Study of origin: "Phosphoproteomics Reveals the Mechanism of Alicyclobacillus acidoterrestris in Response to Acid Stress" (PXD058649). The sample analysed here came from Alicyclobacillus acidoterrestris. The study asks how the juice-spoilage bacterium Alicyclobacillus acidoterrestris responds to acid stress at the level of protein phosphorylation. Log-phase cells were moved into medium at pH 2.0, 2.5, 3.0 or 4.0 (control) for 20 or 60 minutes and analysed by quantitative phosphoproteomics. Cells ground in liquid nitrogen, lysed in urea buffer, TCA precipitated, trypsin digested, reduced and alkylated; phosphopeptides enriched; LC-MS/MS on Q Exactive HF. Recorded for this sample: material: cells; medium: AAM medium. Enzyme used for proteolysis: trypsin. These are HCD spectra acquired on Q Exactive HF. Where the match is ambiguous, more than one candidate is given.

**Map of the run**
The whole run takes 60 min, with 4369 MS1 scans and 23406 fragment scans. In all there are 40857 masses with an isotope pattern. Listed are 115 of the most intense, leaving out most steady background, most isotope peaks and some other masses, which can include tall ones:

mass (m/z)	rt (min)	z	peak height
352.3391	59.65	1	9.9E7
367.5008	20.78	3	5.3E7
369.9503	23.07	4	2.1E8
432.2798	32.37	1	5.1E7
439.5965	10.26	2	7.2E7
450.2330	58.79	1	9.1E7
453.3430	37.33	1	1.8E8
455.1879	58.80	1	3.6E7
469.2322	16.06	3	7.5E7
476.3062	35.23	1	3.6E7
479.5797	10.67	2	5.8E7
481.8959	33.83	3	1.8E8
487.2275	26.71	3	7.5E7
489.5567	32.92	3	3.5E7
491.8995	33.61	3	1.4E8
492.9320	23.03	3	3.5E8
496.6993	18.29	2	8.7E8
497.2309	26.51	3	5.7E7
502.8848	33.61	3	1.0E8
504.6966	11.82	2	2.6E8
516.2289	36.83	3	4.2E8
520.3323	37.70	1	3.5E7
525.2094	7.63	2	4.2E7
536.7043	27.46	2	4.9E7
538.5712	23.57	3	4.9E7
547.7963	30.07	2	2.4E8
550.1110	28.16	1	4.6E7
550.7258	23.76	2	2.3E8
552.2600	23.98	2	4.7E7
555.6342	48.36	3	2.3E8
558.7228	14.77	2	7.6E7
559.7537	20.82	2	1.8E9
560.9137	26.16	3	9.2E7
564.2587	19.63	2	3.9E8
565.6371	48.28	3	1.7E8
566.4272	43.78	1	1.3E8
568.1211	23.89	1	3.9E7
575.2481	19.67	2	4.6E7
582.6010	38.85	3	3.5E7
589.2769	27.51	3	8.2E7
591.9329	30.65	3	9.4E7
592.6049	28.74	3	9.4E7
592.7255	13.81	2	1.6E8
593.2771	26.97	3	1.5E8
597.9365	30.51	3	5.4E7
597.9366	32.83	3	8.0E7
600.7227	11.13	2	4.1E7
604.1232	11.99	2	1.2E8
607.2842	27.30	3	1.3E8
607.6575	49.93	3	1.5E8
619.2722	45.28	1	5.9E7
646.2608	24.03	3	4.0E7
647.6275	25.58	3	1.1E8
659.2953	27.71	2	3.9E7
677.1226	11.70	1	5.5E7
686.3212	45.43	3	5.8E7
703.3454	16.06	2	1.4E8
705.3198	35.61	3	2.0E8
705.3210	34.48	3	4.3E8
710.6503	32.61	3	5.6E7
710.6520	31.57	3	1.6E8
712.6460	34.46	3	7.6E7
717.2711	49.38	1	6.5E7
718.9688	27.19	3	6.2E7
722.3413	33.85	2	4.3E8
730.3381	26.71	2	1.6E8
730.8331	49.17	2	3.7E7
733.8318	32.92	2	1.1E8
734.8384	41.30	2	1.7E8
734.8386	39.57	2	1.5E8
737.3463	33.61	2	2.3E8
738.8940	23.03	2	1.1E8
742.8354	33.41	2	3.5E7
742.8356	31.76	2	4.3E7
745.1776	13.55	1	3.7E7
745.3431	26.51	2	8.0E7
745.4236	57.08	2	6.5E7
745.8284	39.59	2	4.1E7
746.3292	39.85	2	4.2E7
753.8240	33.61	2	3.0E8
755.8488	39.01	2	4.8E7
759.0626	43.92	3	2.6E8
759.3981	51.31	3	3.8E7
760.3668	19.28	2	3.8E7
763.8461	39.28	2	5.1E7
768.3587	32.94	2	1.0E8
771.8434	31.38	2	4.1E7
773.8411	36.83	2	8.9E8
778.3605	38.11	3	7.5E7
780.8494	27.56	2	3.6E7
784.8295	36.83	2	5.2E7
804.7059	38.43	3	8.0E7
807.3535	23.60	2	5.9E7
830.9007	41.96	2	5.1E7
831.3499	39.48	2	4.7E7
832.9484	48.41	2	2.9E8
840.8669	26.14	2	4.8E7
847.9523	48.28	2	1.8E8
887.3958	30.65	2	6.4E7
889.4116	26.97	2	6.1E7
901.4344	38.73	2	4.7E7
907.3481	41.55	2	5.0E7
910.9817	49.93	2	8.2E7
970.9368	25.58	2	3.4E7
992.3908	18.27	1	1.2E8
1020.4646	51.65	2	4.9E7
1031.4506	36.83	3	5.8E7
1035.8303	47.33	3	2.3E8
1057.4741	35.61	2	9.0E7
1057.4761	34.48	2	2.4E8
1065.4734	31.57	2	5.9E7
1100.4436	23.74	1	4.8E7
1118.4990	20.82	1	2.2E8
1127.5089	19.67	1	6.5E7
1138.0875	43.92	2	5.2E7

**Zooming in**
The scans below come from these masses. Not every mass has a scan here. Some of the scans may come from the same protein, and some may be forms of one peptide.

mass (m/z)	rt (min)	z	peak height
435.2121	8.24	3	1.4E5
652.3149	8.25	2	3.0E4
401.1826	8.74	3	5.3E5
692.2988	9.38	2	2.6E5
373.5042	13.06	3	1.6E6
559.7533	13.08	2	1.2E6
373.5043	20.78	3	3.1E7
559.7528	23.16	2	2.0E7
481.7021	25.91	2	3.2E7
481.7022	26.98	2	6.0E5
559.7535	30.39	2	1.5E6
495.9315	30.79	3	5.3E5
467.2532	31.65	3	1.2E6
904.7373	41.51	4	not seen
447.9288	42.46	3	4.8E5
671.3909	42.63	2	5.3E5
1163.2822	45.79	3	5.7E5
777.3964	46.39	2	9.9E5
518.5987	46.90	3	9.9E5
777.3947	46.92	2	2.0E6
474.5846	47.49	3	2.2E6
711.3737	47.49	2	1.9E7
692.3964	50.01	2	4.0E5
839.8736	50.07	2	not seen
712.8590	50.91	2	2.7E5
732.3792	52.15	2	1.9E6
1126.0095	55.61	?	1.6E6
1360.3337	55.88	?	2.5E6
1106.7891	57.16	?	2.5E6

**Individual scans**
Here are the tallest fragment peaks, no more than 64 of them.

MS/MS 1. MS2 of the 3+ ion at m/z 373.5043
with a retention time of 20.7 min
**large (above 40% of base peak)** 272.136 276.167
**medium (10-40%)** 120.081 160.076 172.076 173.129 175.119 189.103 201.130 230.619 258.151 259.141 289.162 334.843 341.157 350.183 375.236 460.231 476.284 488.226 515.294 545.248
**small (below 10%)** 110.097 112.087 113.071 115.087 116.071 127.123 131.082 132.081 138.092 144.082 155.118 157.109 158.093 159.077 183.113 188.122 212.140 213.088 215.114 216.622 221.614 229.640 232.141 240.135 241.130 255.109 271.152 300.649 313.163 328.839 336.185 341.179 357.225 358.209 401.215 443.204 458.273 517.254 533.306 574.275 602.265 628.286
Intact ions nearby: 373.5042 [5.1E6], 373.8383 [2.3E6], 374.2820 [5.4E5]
Potential peptides:
1. RDS[Phospho]FGTVTR (very high)
Peaks accounted for:
- 112.087: imm(R-NH3)
- 120.081: imm(F)
- 131.082: GT-CO internal
- 157.109: y1-H2O+
- 158.093: y1-NH3+
- 159.077: GT internal
- 175.119: y1+
- 188.122: y3++
- 229.640: y4-H2O++
- 255.109: b2-NH3+
- 259.141: y2-NH3+
- 272.136: b2+
- 276.167: y2+
- 341.157: b3-H3PO4+
- 357.225: y3-H2O+
- 358.209: y3-NH3+
- 375.236: y3+
- 458.273: y4-H2O+
- 476.284: y4+
- 488.226: b4-H3PO4+
- 515.294: y5-H2O+
- 533.306: y5+
- 545.248: b5-H3PO4+

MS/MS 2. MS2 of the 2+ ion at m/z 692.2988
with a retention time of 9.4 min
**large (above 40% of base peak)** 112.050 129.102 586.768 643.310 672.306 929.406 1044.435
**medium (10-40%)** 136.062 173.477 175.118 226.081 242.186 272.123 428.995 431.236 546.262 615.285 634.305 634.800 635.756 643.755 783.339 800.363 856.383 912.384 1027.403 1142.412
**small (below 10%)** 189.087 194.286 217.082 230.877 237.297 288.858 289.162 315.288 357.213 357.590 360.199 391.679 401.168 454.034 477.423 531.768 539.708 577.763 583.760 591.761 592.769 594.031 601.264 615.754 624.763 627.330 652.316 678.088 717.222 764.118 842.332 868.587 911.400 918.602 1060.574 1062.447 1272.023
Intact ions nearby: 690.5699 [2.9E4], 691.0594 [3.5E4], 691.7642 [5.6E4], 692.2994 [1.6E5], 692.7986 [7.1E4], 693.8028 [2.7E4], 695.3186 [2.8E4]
Potential peptides:
1. IKDEQGS[Phospho]DAANR (very high)
Peaks accounted for:
- 175.118: y1+
- 242.186: b2+
- 289.162: y2+
- 357.213: b3+
- 360.199: y3+
- 431.236: y4+
- 539.708: b10-NH3++
- 546.262: y5+
- 586.768: y11-H3PO4++
- 615.285: y6-H3PO4+
- 635.756: y11++
- 643.310: p-H3PO4++
- 672.306: y7-H3PO4+
- 800.363: y8-H3PO4+
- 929.406: y9-H3PO4+
- 1044.435: y10-H3PO4+
- 1142.412: y10+

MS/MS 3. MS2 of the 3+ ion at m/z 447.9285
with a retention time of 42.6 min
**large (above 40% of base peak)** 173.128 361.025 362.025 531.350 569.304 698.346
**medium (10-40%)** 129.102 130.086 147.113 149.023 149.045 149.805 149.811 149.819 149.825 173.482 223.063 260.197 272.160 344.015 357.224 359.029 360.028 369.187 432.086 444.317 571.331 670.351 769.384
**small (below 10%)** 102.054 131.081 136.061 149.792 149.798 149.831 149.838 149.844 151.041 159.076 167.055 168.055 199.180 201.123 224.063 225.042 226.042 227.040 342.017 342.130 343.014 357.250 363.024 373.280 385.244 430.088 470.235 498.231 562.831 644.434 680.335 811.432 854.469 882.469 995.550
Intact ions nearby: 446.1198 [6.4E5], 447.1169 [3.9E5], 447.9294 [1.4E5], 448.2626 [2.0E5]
Potential peptides:
1. SIRPDEISALIK (very high)
Peaks accounted for:
- 102.054: imm(E)
- 129.102: y1-H2O+
- 130.086: y1-NH3+
- 147.113: y1+
- 173.128: a2+
- 201.123: b2+
- 260.197: y2+
- 272.160: ISA internal
- 342.130: PDE internal
- 357.224: b3+
- 369.187: RPD internal
- 373.280: y3+
- 385.244: ISAL internal
- 444.317: y4+
- 498.231: RPDE internal
- 531.350: y5+
- 569.304: b5+
- 571.331: y10++
- 644.434: y6+
- 670.351: a6+
- 680.335: b6-H2O+
- 698.346: b6+
- 811.432: b7+

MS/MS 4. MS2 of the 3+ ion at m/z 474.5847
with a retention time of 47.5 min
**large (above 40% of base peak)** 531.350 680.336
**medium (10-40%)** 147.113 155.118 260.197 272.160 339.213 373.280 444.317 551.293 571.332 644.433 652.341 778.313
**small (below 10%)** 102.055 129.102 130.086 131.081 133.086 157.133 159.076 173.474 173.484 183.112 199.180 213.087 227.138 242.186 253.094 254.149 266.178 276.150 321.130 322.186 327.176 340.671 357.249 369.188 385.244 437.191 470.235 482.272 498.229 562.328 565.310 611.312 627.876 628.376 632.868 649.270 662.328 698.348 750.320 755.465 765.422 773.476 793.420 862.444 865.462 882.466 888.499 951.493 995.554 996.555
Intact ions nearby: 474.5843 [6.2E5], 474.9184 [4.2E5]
Relative to scan 3, the neutral mass is about 79.97 Da heavier. The peaks in common include scan 3's y1+, y2+, y3+, y4+, y5+, y6+ and y10++. Shifted by that mass: scan 3's b3+ to 437.191, b5+ to 649.270, b6+ to 778.313.
Potential peptides:
1. S[Phospho]IRPDEISALIK (very high)
Peaks accounted for:
- 102.055: imm(E)
- 129.102: y1-H2O+
- 130.086: y1-NH3+
- 131.081: SA-CO internal
- 147.113: y1+
- 159.076: SA internal
- 183.112: b2-H3PO4+
- 213.087: PD internal
- 242.186: y2-H2O+
- 253.094: a2+
- 254.149: ISA-H2O internal
- 260.197: y2+
- 266.178: y5++
- 272.160: ISA internal
- 276.150: b5-H3PO4++
- 339.213: b3-H3PO4+
- 340.671: b6-H3PO4++
- 369.188: RPD internal
- 373.280: y3+
- 385.244: ISAL internal
- 437.191: b3+
- 444.317: y4+
- 482.272: IRPD internal
- 498.229: RPDE internal
- 531.350: y5+
- 551.293: b5-H3PO4+
- 562.328: y10-H2O++
- 571.332: y10++
- 627.876: y11++
- 628.376: y11++ isotope
- 644.433: y6+
- 649.270: b5+
- 680.336: b6-H3PO4+
- 750.320: a6+
- 755.465: y7-H2O+
- 773.476: y7+
- 778.313: b6+
- 793.420: b7-H3PO4+
- 888.499: y8+
- 951.493: b9-H3PO4+

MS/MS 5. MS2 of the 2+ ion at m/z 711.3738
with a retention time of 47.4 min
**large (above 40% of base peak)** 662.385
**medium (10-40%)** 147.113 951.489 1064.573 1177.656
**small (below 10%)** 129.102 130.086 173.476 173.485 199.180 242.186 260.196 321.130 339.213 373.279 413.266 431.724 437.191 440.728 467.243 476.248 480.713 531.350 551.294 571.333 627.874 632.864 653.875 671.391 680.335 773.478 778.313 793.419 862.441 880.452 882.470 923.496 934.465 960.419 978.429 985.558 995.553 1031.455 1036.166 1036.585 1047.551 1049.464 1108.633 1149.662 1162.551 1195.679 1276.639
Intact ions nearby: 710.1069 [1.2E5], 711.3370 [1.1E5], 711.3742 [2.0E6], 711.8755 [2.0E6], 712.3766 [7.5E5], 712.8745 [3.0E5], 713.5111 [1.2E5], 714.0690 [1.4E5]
Same neutral mass as scan 4, at another charge and at about the same time. Recurring here: scan 4's b6+, y1+, y2+, y3+, y5+, y7+, y10++ and y11++.
Potential peptides:
1. S[Phospho]IRPDEISALIK (very high)
Peaks accounted for:
- 129.102: y1-H2O+
- 130.086: y1-NH3+
- 147.113: y1+
- 242.186: y2-H2O+
- 260.196: y2+
- 339.213: b3-H3PO4+
- 373.279: y3+
- 437.191: b3+
- 440.728: b8-H3PO4++
- 476.248: b9-H3PO4++
- 480.713: b8-H2O++
- 531.350: y5+
- 551.294: b5-H3PO4+
- 571.333: y10++
- 627.874: y11++
- 662.385: p-H3PO4++
- 680.335: b6-H3PO4+
- 773.478: y7+
- 778.313: b6+
- 793.419: b7-H3PO4+
- 880.452: b8-H3PO4+
- 951.489: b9-H3PO4+
- 960.419: b8-H2O+
- 978.429: b8+
- 985.558: y9+
- 1031.455: b9-H2O+
- 1049.464: b9+
- 1064.573: b10-H3PO4+
- 1162.551: b10+
- 1177.656: b11-H3PO4+

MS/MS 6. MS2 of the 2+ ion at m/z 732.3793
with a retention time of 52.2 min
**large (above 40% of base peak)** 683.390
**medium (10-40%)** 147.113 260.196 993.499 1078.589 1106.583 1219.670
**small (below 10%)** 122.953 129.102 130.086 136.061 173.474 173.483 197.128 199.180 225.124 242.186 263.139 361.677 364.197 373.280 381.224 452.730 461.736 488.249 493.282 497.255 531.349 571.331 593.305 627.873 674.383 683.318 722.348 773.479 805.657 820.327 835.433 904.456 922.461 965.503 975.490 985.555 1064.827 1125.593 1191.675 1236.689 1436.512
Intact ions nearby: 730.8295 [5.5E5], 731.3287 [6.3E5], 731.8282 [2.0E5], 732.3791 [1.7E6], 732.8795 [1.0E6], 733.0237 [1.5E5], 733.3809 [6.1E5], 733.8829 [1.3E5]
Relative to scan 5, the neutral mass is about 42.01 Da heavier. The peaks in common include that scan's y1+, y2+, y3+, y5+, y7+, y9+, y10++ and y11++. Moved by the same mass: scan 5's b6+ to 820.327.
Potential peptides:
1. [Acetyl]-S[Phospho]IRPDEISALIK (very high)
Peaks accounted for:
- 129.102: y1-H2O+
- 130.086: y1-NH3+
- 147.113: y1+
- 225.124: b2-H3PO4+
- 242.186: y2-H2O+
- 260.196: y2+
- 361.677: b6-H3PO4++
- 373.280: y3+
- 381.224: b3-H3PO4+
- 461.736: b8-H3PO4++
- 493.282: y9++
- 497.255: b9-H3PO4++
- 531.349: y5+
- 571.331: y10++
- 593.305: b5-H3PO4+
- 627.873: y11++
- 683.390: p-H3PO4++
- 722.348: b6-H3PO4+
- 773.479: y7+
- 820.327: b6+
- 835.433: b7-H3PO4+
- 922.461: b8-H3PO4+
- 985.555: y9+
- 993.499: b9-H3PO4+
- 1106.583: b10-H3PO4+
- 1219.670: b11-H3PO4+

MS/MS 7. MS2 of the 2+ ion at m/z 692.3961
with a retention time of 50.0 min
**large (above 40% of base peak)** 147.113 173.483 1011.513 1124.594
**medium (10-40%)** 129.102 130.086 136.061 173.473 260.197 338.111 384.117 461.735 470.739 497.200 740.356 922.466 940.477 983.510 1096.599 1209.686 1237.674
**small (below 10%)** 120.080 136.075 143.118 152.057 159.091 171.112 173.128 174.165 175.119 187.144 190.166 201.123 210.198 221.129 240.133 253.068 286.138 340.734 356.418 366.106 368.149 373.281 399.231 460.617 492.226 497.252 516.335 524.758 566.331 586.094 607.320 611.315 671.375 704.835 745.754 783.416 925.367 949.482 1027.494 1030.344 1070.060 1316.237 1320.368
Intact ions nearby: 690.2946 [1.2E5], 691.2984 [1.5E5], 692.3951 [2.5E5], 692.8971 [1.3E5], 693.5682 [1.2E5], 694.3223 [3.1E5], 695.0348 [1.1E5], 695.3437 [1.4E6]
Compared with scan 3, this peptide measures about 42.01 Da heavier. Recurring here: that scan's y1+, y2+ and y3+. Shifted by that mass: that scan's b3+ to 399.231, b5+ to 611.315, b6+ to 740.356.
Potential peptides:
1. [Acetyl]-SIRPDEISALIK (very high)
Peaks accounted for:
- 129.102: y1-H2O+
- 130.086: y1-NH3+
- 147.113: y1+
- 173.128: IS-CO internal
- 201.123: IS internal
- 260.197: y2+
- 373.281: y3+
- 399.231: b3+
- 461.735: b8-H2O++
- 470.739: b8++
- 497.252: b9-H2O++
- 611.315: b5+
- 740.356: b6+
- 922.466: b8-H2O+
- 940.477: b8+
- 983.510: a9+
- 1011.513: b9+
- 1096.599: a10+
- 1124.594: b10+
- 1209.686: a11+
- 1237.674: b11+

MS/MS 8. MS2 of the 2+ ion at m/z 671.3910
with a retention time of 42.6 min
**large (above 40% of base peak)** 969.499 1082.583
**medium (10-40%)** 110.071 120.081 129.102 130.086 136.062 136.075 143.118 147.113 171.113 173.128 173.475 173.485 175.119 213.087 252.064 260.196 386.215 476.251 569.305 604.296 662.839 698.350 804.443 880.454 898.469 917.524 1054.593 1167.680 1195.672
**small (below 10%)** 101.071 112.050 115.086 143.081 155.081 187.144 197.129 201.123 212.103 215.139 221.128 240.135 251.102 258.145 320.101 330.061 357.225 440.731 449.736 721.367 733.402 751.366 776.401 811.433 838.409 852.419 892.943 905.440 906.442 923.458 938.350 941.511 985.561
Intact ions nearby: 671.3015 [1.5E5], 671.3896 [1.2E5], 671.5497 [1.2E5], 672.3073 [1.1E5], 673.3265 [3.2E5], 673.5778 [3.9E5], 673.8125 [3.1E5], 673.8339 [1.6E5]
Same neutral mass as scan 3, at another charge and at about the same time. Recurring here: that scan's b2+, b3+, b5+, b6+, b7+, y1+ and y2+.
Potential peptides:
1. SIRPDEISALIK (very high)
Peaks accounted for:
- 129.102: y1-H2O+
- 130.086: y1-NH3+
- 147.113: y1+
- 173.128: a2+
- 201.123: b2+
- 213.087: PD internal
- 260.196: y2+
- 357.225: b3+
- 440.731: b8-H2O++
- 449.736: b8++
- 476.251: b9-H2O++
- 569.305: b5+
- 698.350: b6+
- 811.433: b7+
- 880.454: b8-H2O+
- 898.469: b8+
- 941.511: a9+
- 969.499: b9+
- 985.561: y9+
- 1054.593: a10+
- 1082.583: b10+
- 1167.680: a11+
- 1195.672: b11+

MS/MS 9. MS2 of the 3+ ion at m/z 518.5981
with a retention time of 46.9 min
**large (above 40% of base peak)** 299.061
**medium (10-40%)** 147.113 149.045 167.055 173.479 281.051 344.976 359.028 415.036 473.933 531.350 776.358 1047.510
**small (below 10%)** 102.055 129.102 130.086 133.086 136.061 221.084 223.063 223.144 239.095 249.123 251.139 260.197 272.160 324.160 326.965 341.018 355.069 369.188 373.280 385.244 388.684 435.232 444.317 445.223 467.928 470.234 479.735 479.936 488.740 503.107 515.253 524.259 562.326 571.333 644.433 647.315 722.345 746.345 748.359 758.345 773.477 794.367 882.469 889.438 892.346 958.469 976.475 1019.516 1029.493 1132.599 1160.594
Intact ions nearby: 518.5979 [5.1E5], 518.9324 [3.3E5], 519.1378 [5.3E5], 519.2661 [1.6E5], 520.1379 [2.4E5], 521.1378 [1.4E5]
Potential peptides:
1. MS[Phospho]IRPDEISALIK at M+1 (very high)
Peaks accounted for:
- 102.055: imm(E)
- 129.102: y1-H2O+
- 130.086: y1-NH3+
- 147.113: y1+
- 260.197: y2+
- 373.280: y3+
- 444.317: y4+
- 531.350: y5+
- 562.326: y10-H2O++
- 571.333: y10++
- 644.433: y6+
- 773.477: y7+

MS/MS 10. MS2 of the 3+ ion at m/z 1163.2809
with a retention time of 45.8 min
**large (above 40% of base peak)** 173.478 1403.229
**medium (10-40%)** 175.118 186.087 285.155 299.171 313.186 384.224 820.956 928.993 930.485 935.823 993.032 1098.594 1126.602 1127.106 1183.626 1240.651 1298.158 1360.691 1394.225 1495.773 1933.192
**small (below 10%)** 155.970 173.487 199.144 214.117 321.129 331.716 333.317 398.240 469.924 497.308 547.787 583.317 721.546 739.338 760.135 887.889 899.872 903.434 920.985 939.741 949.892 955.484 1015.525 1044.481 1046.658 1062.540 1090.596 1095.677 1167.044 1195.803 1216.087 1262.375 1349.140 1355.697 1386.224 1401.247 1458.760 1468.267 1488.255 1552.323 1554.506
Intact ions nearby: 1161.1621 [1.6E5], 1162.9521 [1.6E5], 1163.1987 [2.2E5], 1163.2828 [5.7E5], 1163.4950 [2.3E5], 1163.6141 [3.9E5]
Potential peptides:
1. VVNALGQPLDNNGPIQTDTYRPVESPAPGVIVR at M+1 (high)
Peaks accounted for:
- 175.118: y1+
- 186.087: NA internal
- 199.144: b2+
- 214.117: VN internal
- 285.155: VNA internal
- 299.171: NAL internal
- 313.186: b3+
- 384.224: b4+
- 398.240: VNAL internal
- 497.308: b5+
- 820.956: y15++
- 928.993: y17++
- 993.032: y18++
- 1126.602: y21++
- 1127.106: y21++ isotope
- 1183.626: y22++
- 1240.651: y23++
- 1298.158: y24++
- 1394.225: y26-H2O++
- 1403.229: y26++
- 1495.773: y28++
- 1552.323: y29++

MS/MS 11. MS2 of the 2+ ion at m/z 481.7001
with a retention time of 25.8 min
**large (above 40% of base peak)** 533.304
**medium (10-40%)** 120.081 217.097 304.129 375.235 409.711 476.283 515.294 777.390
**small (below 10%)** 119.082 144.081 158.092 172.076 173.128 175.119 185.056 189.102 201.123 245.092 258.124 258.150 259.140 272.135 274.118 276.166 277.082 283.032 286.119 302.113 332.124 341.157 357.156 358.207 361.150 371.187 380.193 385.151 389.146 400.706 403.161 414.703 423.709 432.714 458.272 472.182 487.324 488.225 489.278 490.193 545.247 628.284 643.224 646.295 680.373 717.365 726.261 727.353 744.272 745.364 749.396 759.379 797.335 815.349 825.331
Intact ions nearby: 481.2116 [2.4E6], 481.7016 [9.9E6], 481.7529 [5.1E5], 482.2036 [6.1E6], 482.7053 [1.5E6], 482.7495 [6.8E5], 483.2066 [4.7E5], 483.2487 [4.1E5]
Relative to scan 1, this peptide measures about 156.11 Da lighter. Recurring here: scan 1's y1+, y2+, y3+, y4+ and y5+.
Potential peptides:
1. DS[Phospho]FGTVTR (very high)
Peaks accounted for:
- 120.081: imm(F)
- 158.092: y1-NH3+
- 173.128: TV-CO internal
- 175.119: y1+
- 185.056: b2-H3PO4+
- 201.123: TV internal
- 258.150: y5-H2O++
- 259.140: y2-NH3+
- 276.166: y2+
- 283.032: b2+
- 332.124: b3-H3PO4+
- 358.207: y3-NH3+
- 375.235: y3+
- 389.146: b4-H3PO4+
- 432.714: p-H3PO4++
- 458.272: y4-H2O+
- 476.283: y4+
- 490.193: b5-H3PO4+
- 515.294: y5-H2O+
- 533.304: y5+
- 680.373: y6+
- 749.396: y7-H3PO4+

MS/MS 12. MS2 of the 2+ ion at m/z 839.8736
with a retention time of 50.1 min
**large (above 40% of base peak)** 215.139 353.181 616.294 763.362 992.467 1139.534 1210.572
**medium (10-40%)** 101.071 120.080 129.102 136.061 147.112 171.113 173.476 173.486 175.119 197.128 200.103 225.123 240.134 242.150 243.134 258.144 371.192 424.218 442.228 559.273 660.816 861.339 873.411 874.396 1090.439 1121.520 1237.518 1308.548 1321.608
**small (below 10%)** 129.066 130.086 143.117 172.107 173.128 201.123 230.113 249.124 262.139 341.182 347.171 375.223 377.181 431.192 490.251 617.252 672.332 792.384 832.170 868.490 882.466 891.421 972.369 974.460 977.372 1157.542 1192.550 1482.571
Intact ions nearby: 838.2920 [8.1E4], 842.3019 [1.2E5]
Potential peptides:
1. ELQAFTQFGS[Phospho]DLDK (very high)
Peaks accounted for:
- 101.071: imm(Q)
- 120.080: imm(F)
- 129.102: y1-H2O+
- 130.086: y1-NH3+
- 147.112: y1+
- 172.107: QA-CO internal
- 200.103: QA internal
- 215.139: a2+
- 225.123: b2-H2O+
- 230.113: TQ internal
- 242.150: LQ internal
- 243.134: b2+
- 249.124: FT internal
- 262.139: y2+
- 347.171: QAF internal
- 353.181: b3-H2O+
- 371.192: b3+
- 375.223: y3+
- 377.181: FTQ internal
- 424.218: b4-H2O+
- 442.228: b4+
- 490.251: y4+
- 559.273: y5-H3PO4+
- 616.294: y6-H3PO4+
- 672.332: b6-H2O+
- 763.362: y7-H3PO4+
- 861.339: y7+
- 891.421: y8-H3PO4+
- 972.369: y8-NH3+
- 992.467: y9-H3PO4+
- 1090.439: y9+
- 1139.534: y10-H3PO4+
- 1210.572: y11-H3PO4+
- 1237.518: y10+
- 1308.548: y11+

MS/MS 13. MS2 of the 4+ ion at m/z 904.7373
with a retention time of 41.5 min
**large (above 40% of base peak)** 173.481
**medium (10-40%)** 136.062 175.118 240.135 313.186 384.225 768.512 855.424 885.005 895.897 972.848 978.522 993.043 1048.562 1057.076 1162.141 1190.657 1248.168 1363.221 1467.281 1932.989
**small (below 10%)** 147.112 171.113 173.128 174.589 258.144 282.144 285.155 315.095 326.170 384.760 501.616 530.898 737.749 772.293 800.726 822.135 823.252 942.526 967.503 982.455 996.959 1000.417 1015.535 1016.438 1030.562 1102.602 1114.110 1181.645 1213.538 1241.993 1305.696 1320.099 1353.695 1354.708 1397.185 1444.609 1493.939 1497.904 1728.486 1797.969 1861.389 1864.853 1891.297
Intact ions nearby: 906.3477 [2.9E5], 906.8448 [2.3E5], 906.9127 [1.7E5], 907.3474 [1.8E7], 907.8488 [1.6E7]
Potential peptides:
1. VVNALGQPLDNNGPIQTDTYRPVESPAPGVIVRK at M+1 (moderate)
2. VVNALGQPLDNN[Deamidated]GPIQTDTYRPVESPAPGVIVRK (very low)
Peaks accounted for, taking the likeliest candidate:
- 147.112: y1+
- 285.155: VNA internal
- 313.186: b3+
- 326.170: PLD internal
- 384.225: b4+
- 384.760: y7++
- 768.512: y7+
- 885.005: y16++
- 942.526: y17++
- 978.522: y27+++
- 993.043: y18++
- 1048.562: y19-NH3++
- 1057.076: y19++
- 1162.141: y21++
- 1181.645: y22-H2O++
- 1190.657: y22++
- 1353.695: y25-NH3++
- 1467.281: y27++

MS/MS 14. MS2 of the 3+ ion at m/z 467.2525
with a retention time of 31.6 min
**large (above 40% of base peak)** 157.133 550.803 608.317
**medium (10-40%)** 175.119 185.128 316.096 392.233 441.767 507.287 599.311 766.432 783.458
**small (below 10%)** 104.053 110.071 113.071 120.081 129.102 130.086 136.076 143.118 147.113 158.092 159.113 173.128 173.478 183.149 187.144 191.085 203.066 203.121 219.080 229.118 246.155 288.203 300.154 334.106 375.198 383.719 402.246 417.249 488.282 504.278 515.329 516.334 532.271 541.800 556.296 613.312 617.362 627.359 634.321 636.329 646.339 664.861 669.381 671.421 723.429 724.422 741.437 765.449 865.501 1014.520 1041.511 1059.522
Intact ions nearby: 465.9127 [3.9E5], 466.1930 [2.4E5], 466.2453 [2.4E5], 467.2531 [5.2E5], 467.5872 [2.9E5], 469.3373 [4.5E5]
Potential peptides:
1. AIDSMVPIGRGQR (very high)
Peaks accounted for:
- 104.053: imm(M)
- 157.133: a2+
- 158.092: y1-NH3+
- 175.119: y1+
- 185.128: b2+
- 191.085: SM-CO internal
- 203.066: DS internal
- 219.080: SM internal
- 229.118: ID internal
- 300.154: b3+
- 316.096: DSM-H2O internal
- 334.106: DSM internal
- 383.719: y7-NH3++
- 392.233: y7++
- 441.767: y8++
- 507.287: y9++
- 541.800: y10-H2O++
- 550.803: y10++
- 556.296: y5-NH3+
- 599.311: y11-H2O++
- 608.317: y11++
- 664.861: y12++
- 669.381: y6-NH3+
- 766.432: y7-NH3+
- 783.458: y7+
- 865.501: y8-NH3+

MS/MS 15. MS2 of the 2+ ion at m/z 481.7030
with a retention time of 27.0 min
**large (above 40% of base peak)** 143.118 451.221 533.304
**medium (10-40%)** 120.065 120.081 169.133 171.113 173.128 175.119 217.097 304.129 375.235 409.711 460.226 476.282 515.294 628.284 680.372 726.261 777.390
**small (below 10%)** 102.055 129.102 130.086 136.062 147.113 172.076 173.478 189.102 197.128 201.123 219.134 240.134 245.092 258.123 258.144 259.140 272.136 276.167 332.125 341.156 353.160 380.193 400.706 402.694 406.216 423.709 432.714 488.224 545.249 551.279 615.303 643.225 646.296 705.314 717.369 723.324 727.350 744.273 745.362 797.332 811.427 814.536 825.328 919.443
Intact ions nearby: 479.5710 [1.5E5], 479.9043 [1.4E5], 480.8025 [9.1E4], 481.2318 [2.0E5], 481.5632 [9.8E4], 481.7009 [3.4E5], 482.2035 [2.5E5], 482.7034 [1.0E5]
The same precursor as scan 11. The peaks in common include that scan's y1+, y2+, y3+, y4+, y5+ and y6+.
Potential peptides:
1. DS[Phospho]FGTVTR (very high)
Peaks accounted for:
- 120.081: imm(F)
- 175.119: y1+
- 240.134: GTV-H2O internal
- 258.144: GTV internal
- 259.140: y2-NH3+
- 276.167: y2+
- 332.125: b3-H3PO4+
- 375.235: y3+
- 432.714: p-H3PO4++
- 476.282: y4+
- 515.294: y5-H2O+
- 533.304: y5+
- 680.372: y6+

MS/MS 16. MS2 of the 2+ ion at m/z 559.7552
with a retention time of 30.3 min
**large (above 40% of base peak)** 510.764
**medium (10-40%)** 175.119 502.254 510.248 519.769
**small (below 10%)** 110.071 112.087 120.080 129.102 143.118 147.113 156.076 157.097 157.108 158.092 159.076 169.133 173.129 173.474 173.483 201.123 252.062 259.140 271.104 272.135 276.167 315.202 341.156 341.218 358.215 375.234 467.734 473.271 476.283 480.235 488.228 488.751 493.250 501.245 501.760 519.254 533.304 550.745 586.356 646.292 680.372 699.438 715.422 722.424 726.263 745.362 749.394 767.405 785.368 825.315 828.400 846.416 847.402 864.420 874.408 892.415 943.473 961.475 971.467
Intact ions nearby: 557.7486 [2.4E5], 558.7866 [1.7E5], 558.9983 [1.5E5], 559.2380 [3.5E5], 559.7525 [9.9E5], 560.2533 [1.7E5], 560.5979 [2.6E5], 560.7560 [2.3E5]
Same neutral mass as scan 1, in a different charge state, but 10 min later. Shared peaks include scan 1's b2+, y1+, y2+, y3+, y4+ and y5+.
Potential peptides:
1. RDS[Phospho]FGTVTR (very high)
Peaks accounted for:
- 112.087: imm(R-NH3)
- 120.080: imm(F)
- 157.108: y1-H2O+
- 158.092: y1-NH3+
- 159.076: GT internal
- 173.129: TV-CO internal
- 175.119: y1+
- 201.123: TV internal
- 259.140: y2-NH3+
- 272.135: b2+
- 276.167: y2+
- 341.156: b3-H3PO4+
- 375.234: y3+
- 476.283: y4+
- 488.228: b4-H3PO4+
- 510.764: p-H3PO4++
- 533.304: y5+
- 550.745: p-H2O++
- 646.292: b6-H3PO4+
- 680.372: y6+
- 726.263: b6-H2O+
- 745.362: b7-H3PO4+
- 749.394: y7-H3PO4+
- 846.416: b8-H3PO4+
- 864.420: y8-H3PO4+

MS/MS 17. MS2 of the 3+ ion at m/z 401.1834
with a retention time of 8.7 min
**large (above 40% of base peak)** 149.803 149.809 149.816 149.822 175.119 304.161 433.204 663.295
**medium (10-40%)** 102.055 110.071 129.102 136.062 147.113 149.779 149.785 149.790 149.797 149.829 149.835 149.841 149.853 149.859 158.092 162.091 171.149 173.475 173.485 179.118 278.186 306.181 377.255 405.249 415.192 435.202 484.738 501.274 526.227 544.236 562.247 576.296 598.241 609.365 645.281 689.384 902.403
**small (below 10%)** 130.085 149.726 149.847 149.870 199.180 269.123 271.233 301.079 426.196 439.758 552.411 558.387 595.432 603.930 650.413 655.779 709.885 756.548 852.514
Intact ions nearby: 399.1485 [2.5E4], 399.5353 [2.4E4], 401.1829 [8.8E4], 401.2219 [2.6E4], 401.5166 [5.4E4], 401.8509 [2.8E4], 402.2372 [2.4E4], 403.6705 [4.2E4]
Potential peptides: not identified

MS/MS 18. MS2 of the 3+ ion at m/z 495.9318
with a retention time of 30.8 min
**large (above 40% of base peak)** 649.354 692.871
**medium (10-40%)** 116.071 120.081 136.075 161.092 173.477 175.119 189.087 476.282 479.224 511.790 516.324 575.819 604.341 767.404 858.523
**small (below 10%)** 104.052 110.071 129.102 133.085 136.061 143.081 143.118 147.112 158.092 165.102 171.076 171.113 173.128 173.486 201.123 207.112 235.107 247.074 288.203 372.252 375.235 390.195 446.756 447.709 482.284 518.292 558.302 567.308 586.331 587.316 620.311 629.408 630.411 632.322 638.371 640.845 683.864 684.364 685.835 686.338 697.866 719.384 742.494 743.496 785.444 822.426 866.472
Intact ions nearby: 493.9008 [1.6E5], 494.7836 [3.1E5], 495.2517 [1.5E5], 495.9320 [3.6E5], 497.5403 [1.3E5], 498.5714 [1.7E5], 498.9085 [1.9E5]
Potential peptides:
1. TSFQRVYQTSLR (very high)
Peaks accounted for:
- 120.081: imm(F)
- 136.075: imm(Y)
- 158.092: y1-NH3+
- 161.092: a2+
- 171.076: b2-H2O+
- 173.128: SL-CO internal
- 175.119: y1+
- 189.087: b2+
- 201.123: SL internal
- 207.112: SF-CO internal
- 235.107: SF internal
- 288.203: y2+
- 375.235: y3+
- 476.282: y4+
- 511.790: y8++
- 567.308: y9-NH3++
- 575.819: y9++
- 586.331: y5-H2O+
- 587.316: y5-NH3+
- 604.341: y5+
- 620.311: b5+
- 640.845: y10-NH3++
- 649.354: y10++
- 683.864: y11-H2O++
- 684.364: y11-H2O++ isotope
- 692.871: y11++
- 719.384: b6+
- 767.404: y6+
- 866.472: y7+

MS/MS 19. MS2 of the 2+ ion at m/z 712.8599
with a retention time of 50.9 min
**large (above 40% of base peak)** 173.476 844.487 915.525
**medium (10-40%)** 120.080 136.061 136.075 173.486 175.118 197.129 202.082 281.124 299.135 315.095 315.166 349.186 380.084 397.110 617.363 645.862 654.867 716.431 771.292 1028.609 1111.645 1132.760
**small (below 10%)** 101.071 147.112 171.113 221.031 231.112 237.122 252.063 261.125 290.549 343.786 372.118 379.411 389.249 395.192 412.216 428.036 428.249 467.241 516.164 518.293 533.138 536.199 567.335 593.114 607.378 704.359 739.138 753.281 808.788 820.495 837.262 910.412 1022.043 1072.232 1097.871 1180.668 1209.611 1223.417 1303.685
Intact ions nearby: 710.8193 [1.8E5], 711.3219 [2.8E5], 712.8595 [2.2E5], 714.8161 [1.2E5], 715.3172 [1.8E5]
Potential peptides:
1. QST[Phospho]IAQVVETLR (moderate)
2. QS[Phospho]TIAQVVETLR (very low)
Peaks accounted for, taking the likeliest candidate:
- 101.071: a1+
- 175.118: y1+
- 299.135: b3-H3PO4+
- 380.084: b3-NH3+
- 389.249: y3+
- 397.110: b3+
- 412.216: b4-H3PO4+
- 518.293: y4+
- 617.363: y5+
- 716.431: y6+
- 844.487: y7+
- 915.525: y8+
- 1028.609: y9+
- 1111.645: y10-H3PO4+
- 1209.611: y10+

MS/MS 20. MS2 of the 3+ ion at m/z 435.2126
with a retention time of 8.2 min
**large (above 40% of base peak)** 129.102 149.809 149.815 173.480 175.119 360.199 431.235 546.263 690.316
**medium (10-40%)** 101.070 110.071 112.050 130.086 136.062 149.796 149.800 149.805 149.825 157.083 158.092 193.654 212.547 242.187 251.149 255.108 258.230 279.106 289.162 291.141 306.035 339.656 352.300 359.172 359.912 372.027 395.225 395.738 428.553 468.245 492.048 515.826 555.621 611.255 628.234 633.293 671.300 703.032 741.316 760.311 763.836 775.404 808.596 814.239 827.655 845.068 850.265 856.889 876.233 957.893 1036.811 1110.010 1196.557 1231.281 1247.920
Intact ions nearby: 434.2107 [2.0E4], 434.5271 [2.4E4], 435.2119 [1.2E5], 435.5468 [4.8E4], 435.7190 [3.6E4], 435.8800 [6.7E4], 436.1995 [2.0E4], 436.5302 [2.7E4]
Relative to scan 2, this peptide measures about 79.97 Da lighter. Recurring here: scan 2's b2+, y1+, y2+, y3+, y4+ and y5+.
Potential peptides:
1. IKDEQGSDAANR (very high)
Peaks accounted for:
- 101.070: imm(Q)
- 158.092: y1-NH3+
- 175.119: y1+
- 242.187: b2+
- 289.162: y2+
- 360.199: y3+
- 431.235: y4+
- 468.245: b4-H2O+
- 546.263: y5+
- 633.293: y6+
- 690.316: y7+

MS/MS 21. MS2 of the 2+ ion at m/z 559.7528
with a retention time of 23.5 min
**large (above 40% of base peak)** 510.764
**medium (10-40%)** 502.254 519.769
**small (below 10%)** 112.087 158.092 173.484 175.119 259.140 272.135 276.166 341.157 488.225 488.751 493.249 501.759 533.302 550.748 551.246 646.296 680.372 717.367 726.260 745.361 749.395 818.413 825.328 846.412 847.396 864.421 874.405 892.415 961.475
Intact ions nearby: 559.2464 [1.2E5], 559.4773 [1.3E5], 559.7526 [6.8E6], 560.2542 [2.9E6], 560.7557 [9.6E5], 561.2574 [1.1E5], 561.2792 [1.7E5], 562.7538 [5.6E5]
Same neutral mass as scan 1, in a different charge state, but 3 min later. The peaks in common include that scan's b2+, y1+, y2+ and y5+.
Potential peptides:
1. RDS[Phospho]FGTVTR (very high)
Peaks accounted for:
- 112.087: imm(R-NH3)
- 158.092: y1-NH3+
- 175.119: y1+
- 259.140: y2-NH3+
- 272.135: b2+
- 276.166: y2+
- 341.157: b3-H3PO4+
- 488.225: b4-H3PO4+
- 510.764: p-H3PO4++
- 533.302: y5+
- 550.748: p-H2O++
- 646.296: b6-H3PO4+
- 680.372: y6+
- 726.260: b6-H2O+
- 745.361: b7-H3PO4+
- 749.395: y7-H3PO4+
- 825.328: b7-H2O+
- 846.412: b8-H3PO4+
- 864.421: y8-H3PO4+

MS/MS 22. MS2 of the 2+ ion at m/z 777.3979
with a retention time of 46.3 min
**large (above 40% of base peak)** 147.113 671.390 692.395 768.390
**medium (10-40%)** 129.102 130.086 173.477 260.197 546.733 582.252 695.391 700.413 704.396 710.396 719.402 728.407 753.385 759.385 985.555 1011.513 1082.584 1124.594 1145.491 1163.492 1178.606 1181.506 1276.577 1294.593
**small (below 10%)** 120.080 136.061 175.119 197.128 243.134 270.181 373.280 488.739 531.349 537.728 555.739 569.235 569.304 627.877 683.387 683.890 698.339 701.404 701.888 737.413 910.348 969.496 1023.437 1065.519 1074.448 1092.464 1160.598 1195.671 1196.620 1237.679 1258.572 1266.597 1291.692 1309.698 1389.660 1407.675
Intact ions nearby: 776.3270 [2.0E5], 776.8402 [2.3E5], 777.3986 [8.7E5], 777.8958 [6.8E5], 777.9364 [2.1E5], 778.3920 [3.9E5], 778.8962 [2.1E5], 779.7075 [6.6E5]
Potential peptides:
1. MS[Phospho]IRPDEISALIK at M+1 (very high)
Peaks accounted for:
- 129.102: y1-H2O+
- 130.086: y1-NH3+
- 147.113: y1+
- 260.197: y2+
- 373.280: y3+
- 531.349: y5+
- 627.877: y11++
- 985.555: y9+

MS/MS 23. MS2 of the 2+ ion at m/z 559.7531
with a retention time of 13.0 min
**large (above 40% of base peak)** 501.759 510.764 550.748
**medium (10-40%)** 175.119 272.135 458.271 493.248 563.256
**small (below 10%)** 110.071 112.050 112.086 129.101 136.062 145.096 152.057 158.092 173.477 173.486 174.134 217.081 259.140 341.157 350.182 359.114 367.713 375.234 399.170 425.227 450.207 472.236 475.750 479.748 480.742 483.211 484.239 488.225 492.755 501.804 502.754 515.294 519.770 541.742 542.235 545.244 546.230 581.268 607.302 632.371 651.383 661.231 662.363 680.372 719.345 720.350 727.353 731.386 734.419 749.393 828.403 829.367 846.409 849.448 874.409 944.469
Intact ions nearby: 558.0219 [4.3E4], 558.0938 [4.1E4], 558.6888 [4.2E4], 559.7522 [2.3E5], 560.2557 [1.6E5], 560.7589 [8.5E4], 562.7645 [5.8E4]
The same neutral mass as scan 1, at another charge, but 8 min earlier. A modification may sit on another residue here, which would move the fragments between the two sites. Shared peaks include that scan's b2+, y1+ and y3+.
Potential peptides:
1. RDSFGT[Phospho]VTR (high)
Peaks accounted for:
- 112.086: imm(R-NH3)
- 158.092: y1-NH3+
- 175.119: y1+
- 259.140: y2-NH3+
- 272.135: b2+
- 341.157: b3-H2O+
- 375.234: y3+
- 458.271: y4-H3PO4+
- 488.225: b4-H2O+
- 510.764: p-H3PO4++
- 515.294: y5-H3PO4+
- 545.244: b5-H2O+
- 546.230: b5-NH3+
- 550.748: p-H2O++
- 563.256: b5+
- 662.363: y6-H3PO4+
- 749.393: y7-H3PO4+
- 829.367: y7-H2O+
- 846.409: b8-H3PO4+

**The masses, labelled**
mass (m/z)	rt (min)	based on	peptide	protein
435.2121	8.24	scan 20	IKDEQGSDAANR	icd
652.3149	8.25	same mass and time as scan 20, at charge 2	IKDEQGSDAANR	icd
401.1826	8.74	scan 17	unknown	-
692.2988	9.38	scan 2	IKDEQGS[Phospho]DAANR	icd
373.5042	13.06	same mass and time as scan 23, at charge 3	RDSFGT[Phospho]VTR	Glutamate dehydrogenase (A0A9E6ZUS2)
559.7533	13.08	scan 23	RDSFGT[Phospho]VTR	Glutamate dehydrogenase (A0A9E6ZUS2)
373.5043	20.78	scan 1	RDS[Phospho]FGTVTR	Glutamate dehydrogenase (A0A9E6ZUS2)
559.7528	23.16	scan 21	RDS[Phospho]FGTVTR	Glutamate dehydrogenase (A0A9E6ZUS2)
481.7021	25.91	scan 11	DS[Phospho]FGTVTR	Glutamate dehydrogenase (A0A9E6ZUS2)
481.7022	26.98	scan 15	DS[Phospho]FGTVTR	Glutamate dehydrogenase (A0A9E6ZUS2)
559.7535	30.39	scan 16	RDS[Phospho]FGTVTR	Glutamate dehydrogenase (A0A9E6ZUS2)
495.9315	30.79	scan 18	TSFQRVYQTSLR	Glutamate dehydrogenase (A0A9E6ZUS2)
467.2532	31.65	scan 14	AIDSMVPIGRGQR	atpA
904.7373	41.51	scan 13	VVNALGQPLDNNGPIQTDTYRPVESPAPGVIVRK at M+1 (uncertain)	atpA
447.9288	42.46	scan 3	SIRPDEISALIK	atpA
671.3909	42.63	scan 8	SIRPDEISALIK	atpA
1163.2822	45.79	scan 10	VVNALGQPLDNNGPIQTDTYRPVESPAPGVIVR at M+1	atpA
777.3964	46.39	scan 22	MS[Phospho]IRPDEISALIK at M+1	atpA
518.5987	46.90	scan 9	MS[Phospho]IRPDEISALIK at M+1	atpA
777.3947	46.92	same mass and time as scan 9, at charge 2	MS[Phospho]IRPDEISALIK at M+1	atpA
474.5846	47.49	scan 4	S[Phospho]IRPDEISALIK	atpA
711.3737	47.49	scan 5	S[Phospho]IRPDEISALIK	atpA
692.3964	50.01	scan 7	[Acetyl]-SIRPDEISALIK	atpA
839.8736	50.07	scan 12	ELQAFTQFGS[Phospho]DLDK	atpA
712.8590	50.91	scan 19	QST[Phospho]IAQVVETLR (site uncertain)	atpA
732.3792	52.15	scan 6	[Acetyl]-S[Phospho]IRPDEISALIK	atpA
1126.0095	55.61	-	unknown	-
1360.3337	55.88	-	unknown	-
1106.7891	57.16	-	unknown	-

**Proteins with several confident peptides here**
- Scans 1, 11, 15, 16, 18, 21 and 23: 3 peptides of Glutamate dehydrogenase (K1I37_11855, A0A9E6ZUS2). These scans cover residues 255-263 and 369-380 of its 407 residues.
- Scans 3, 4, 5, 6, 7, 8, 9, 10, 12, 13, 14, 19 and 22: 7 peptides of ATP synthase subunit alpha (atpA, T0BNG2). These scans cover residues 1-13, 107-140, 152-164, 202-213 and 391-404 of its 502 residues.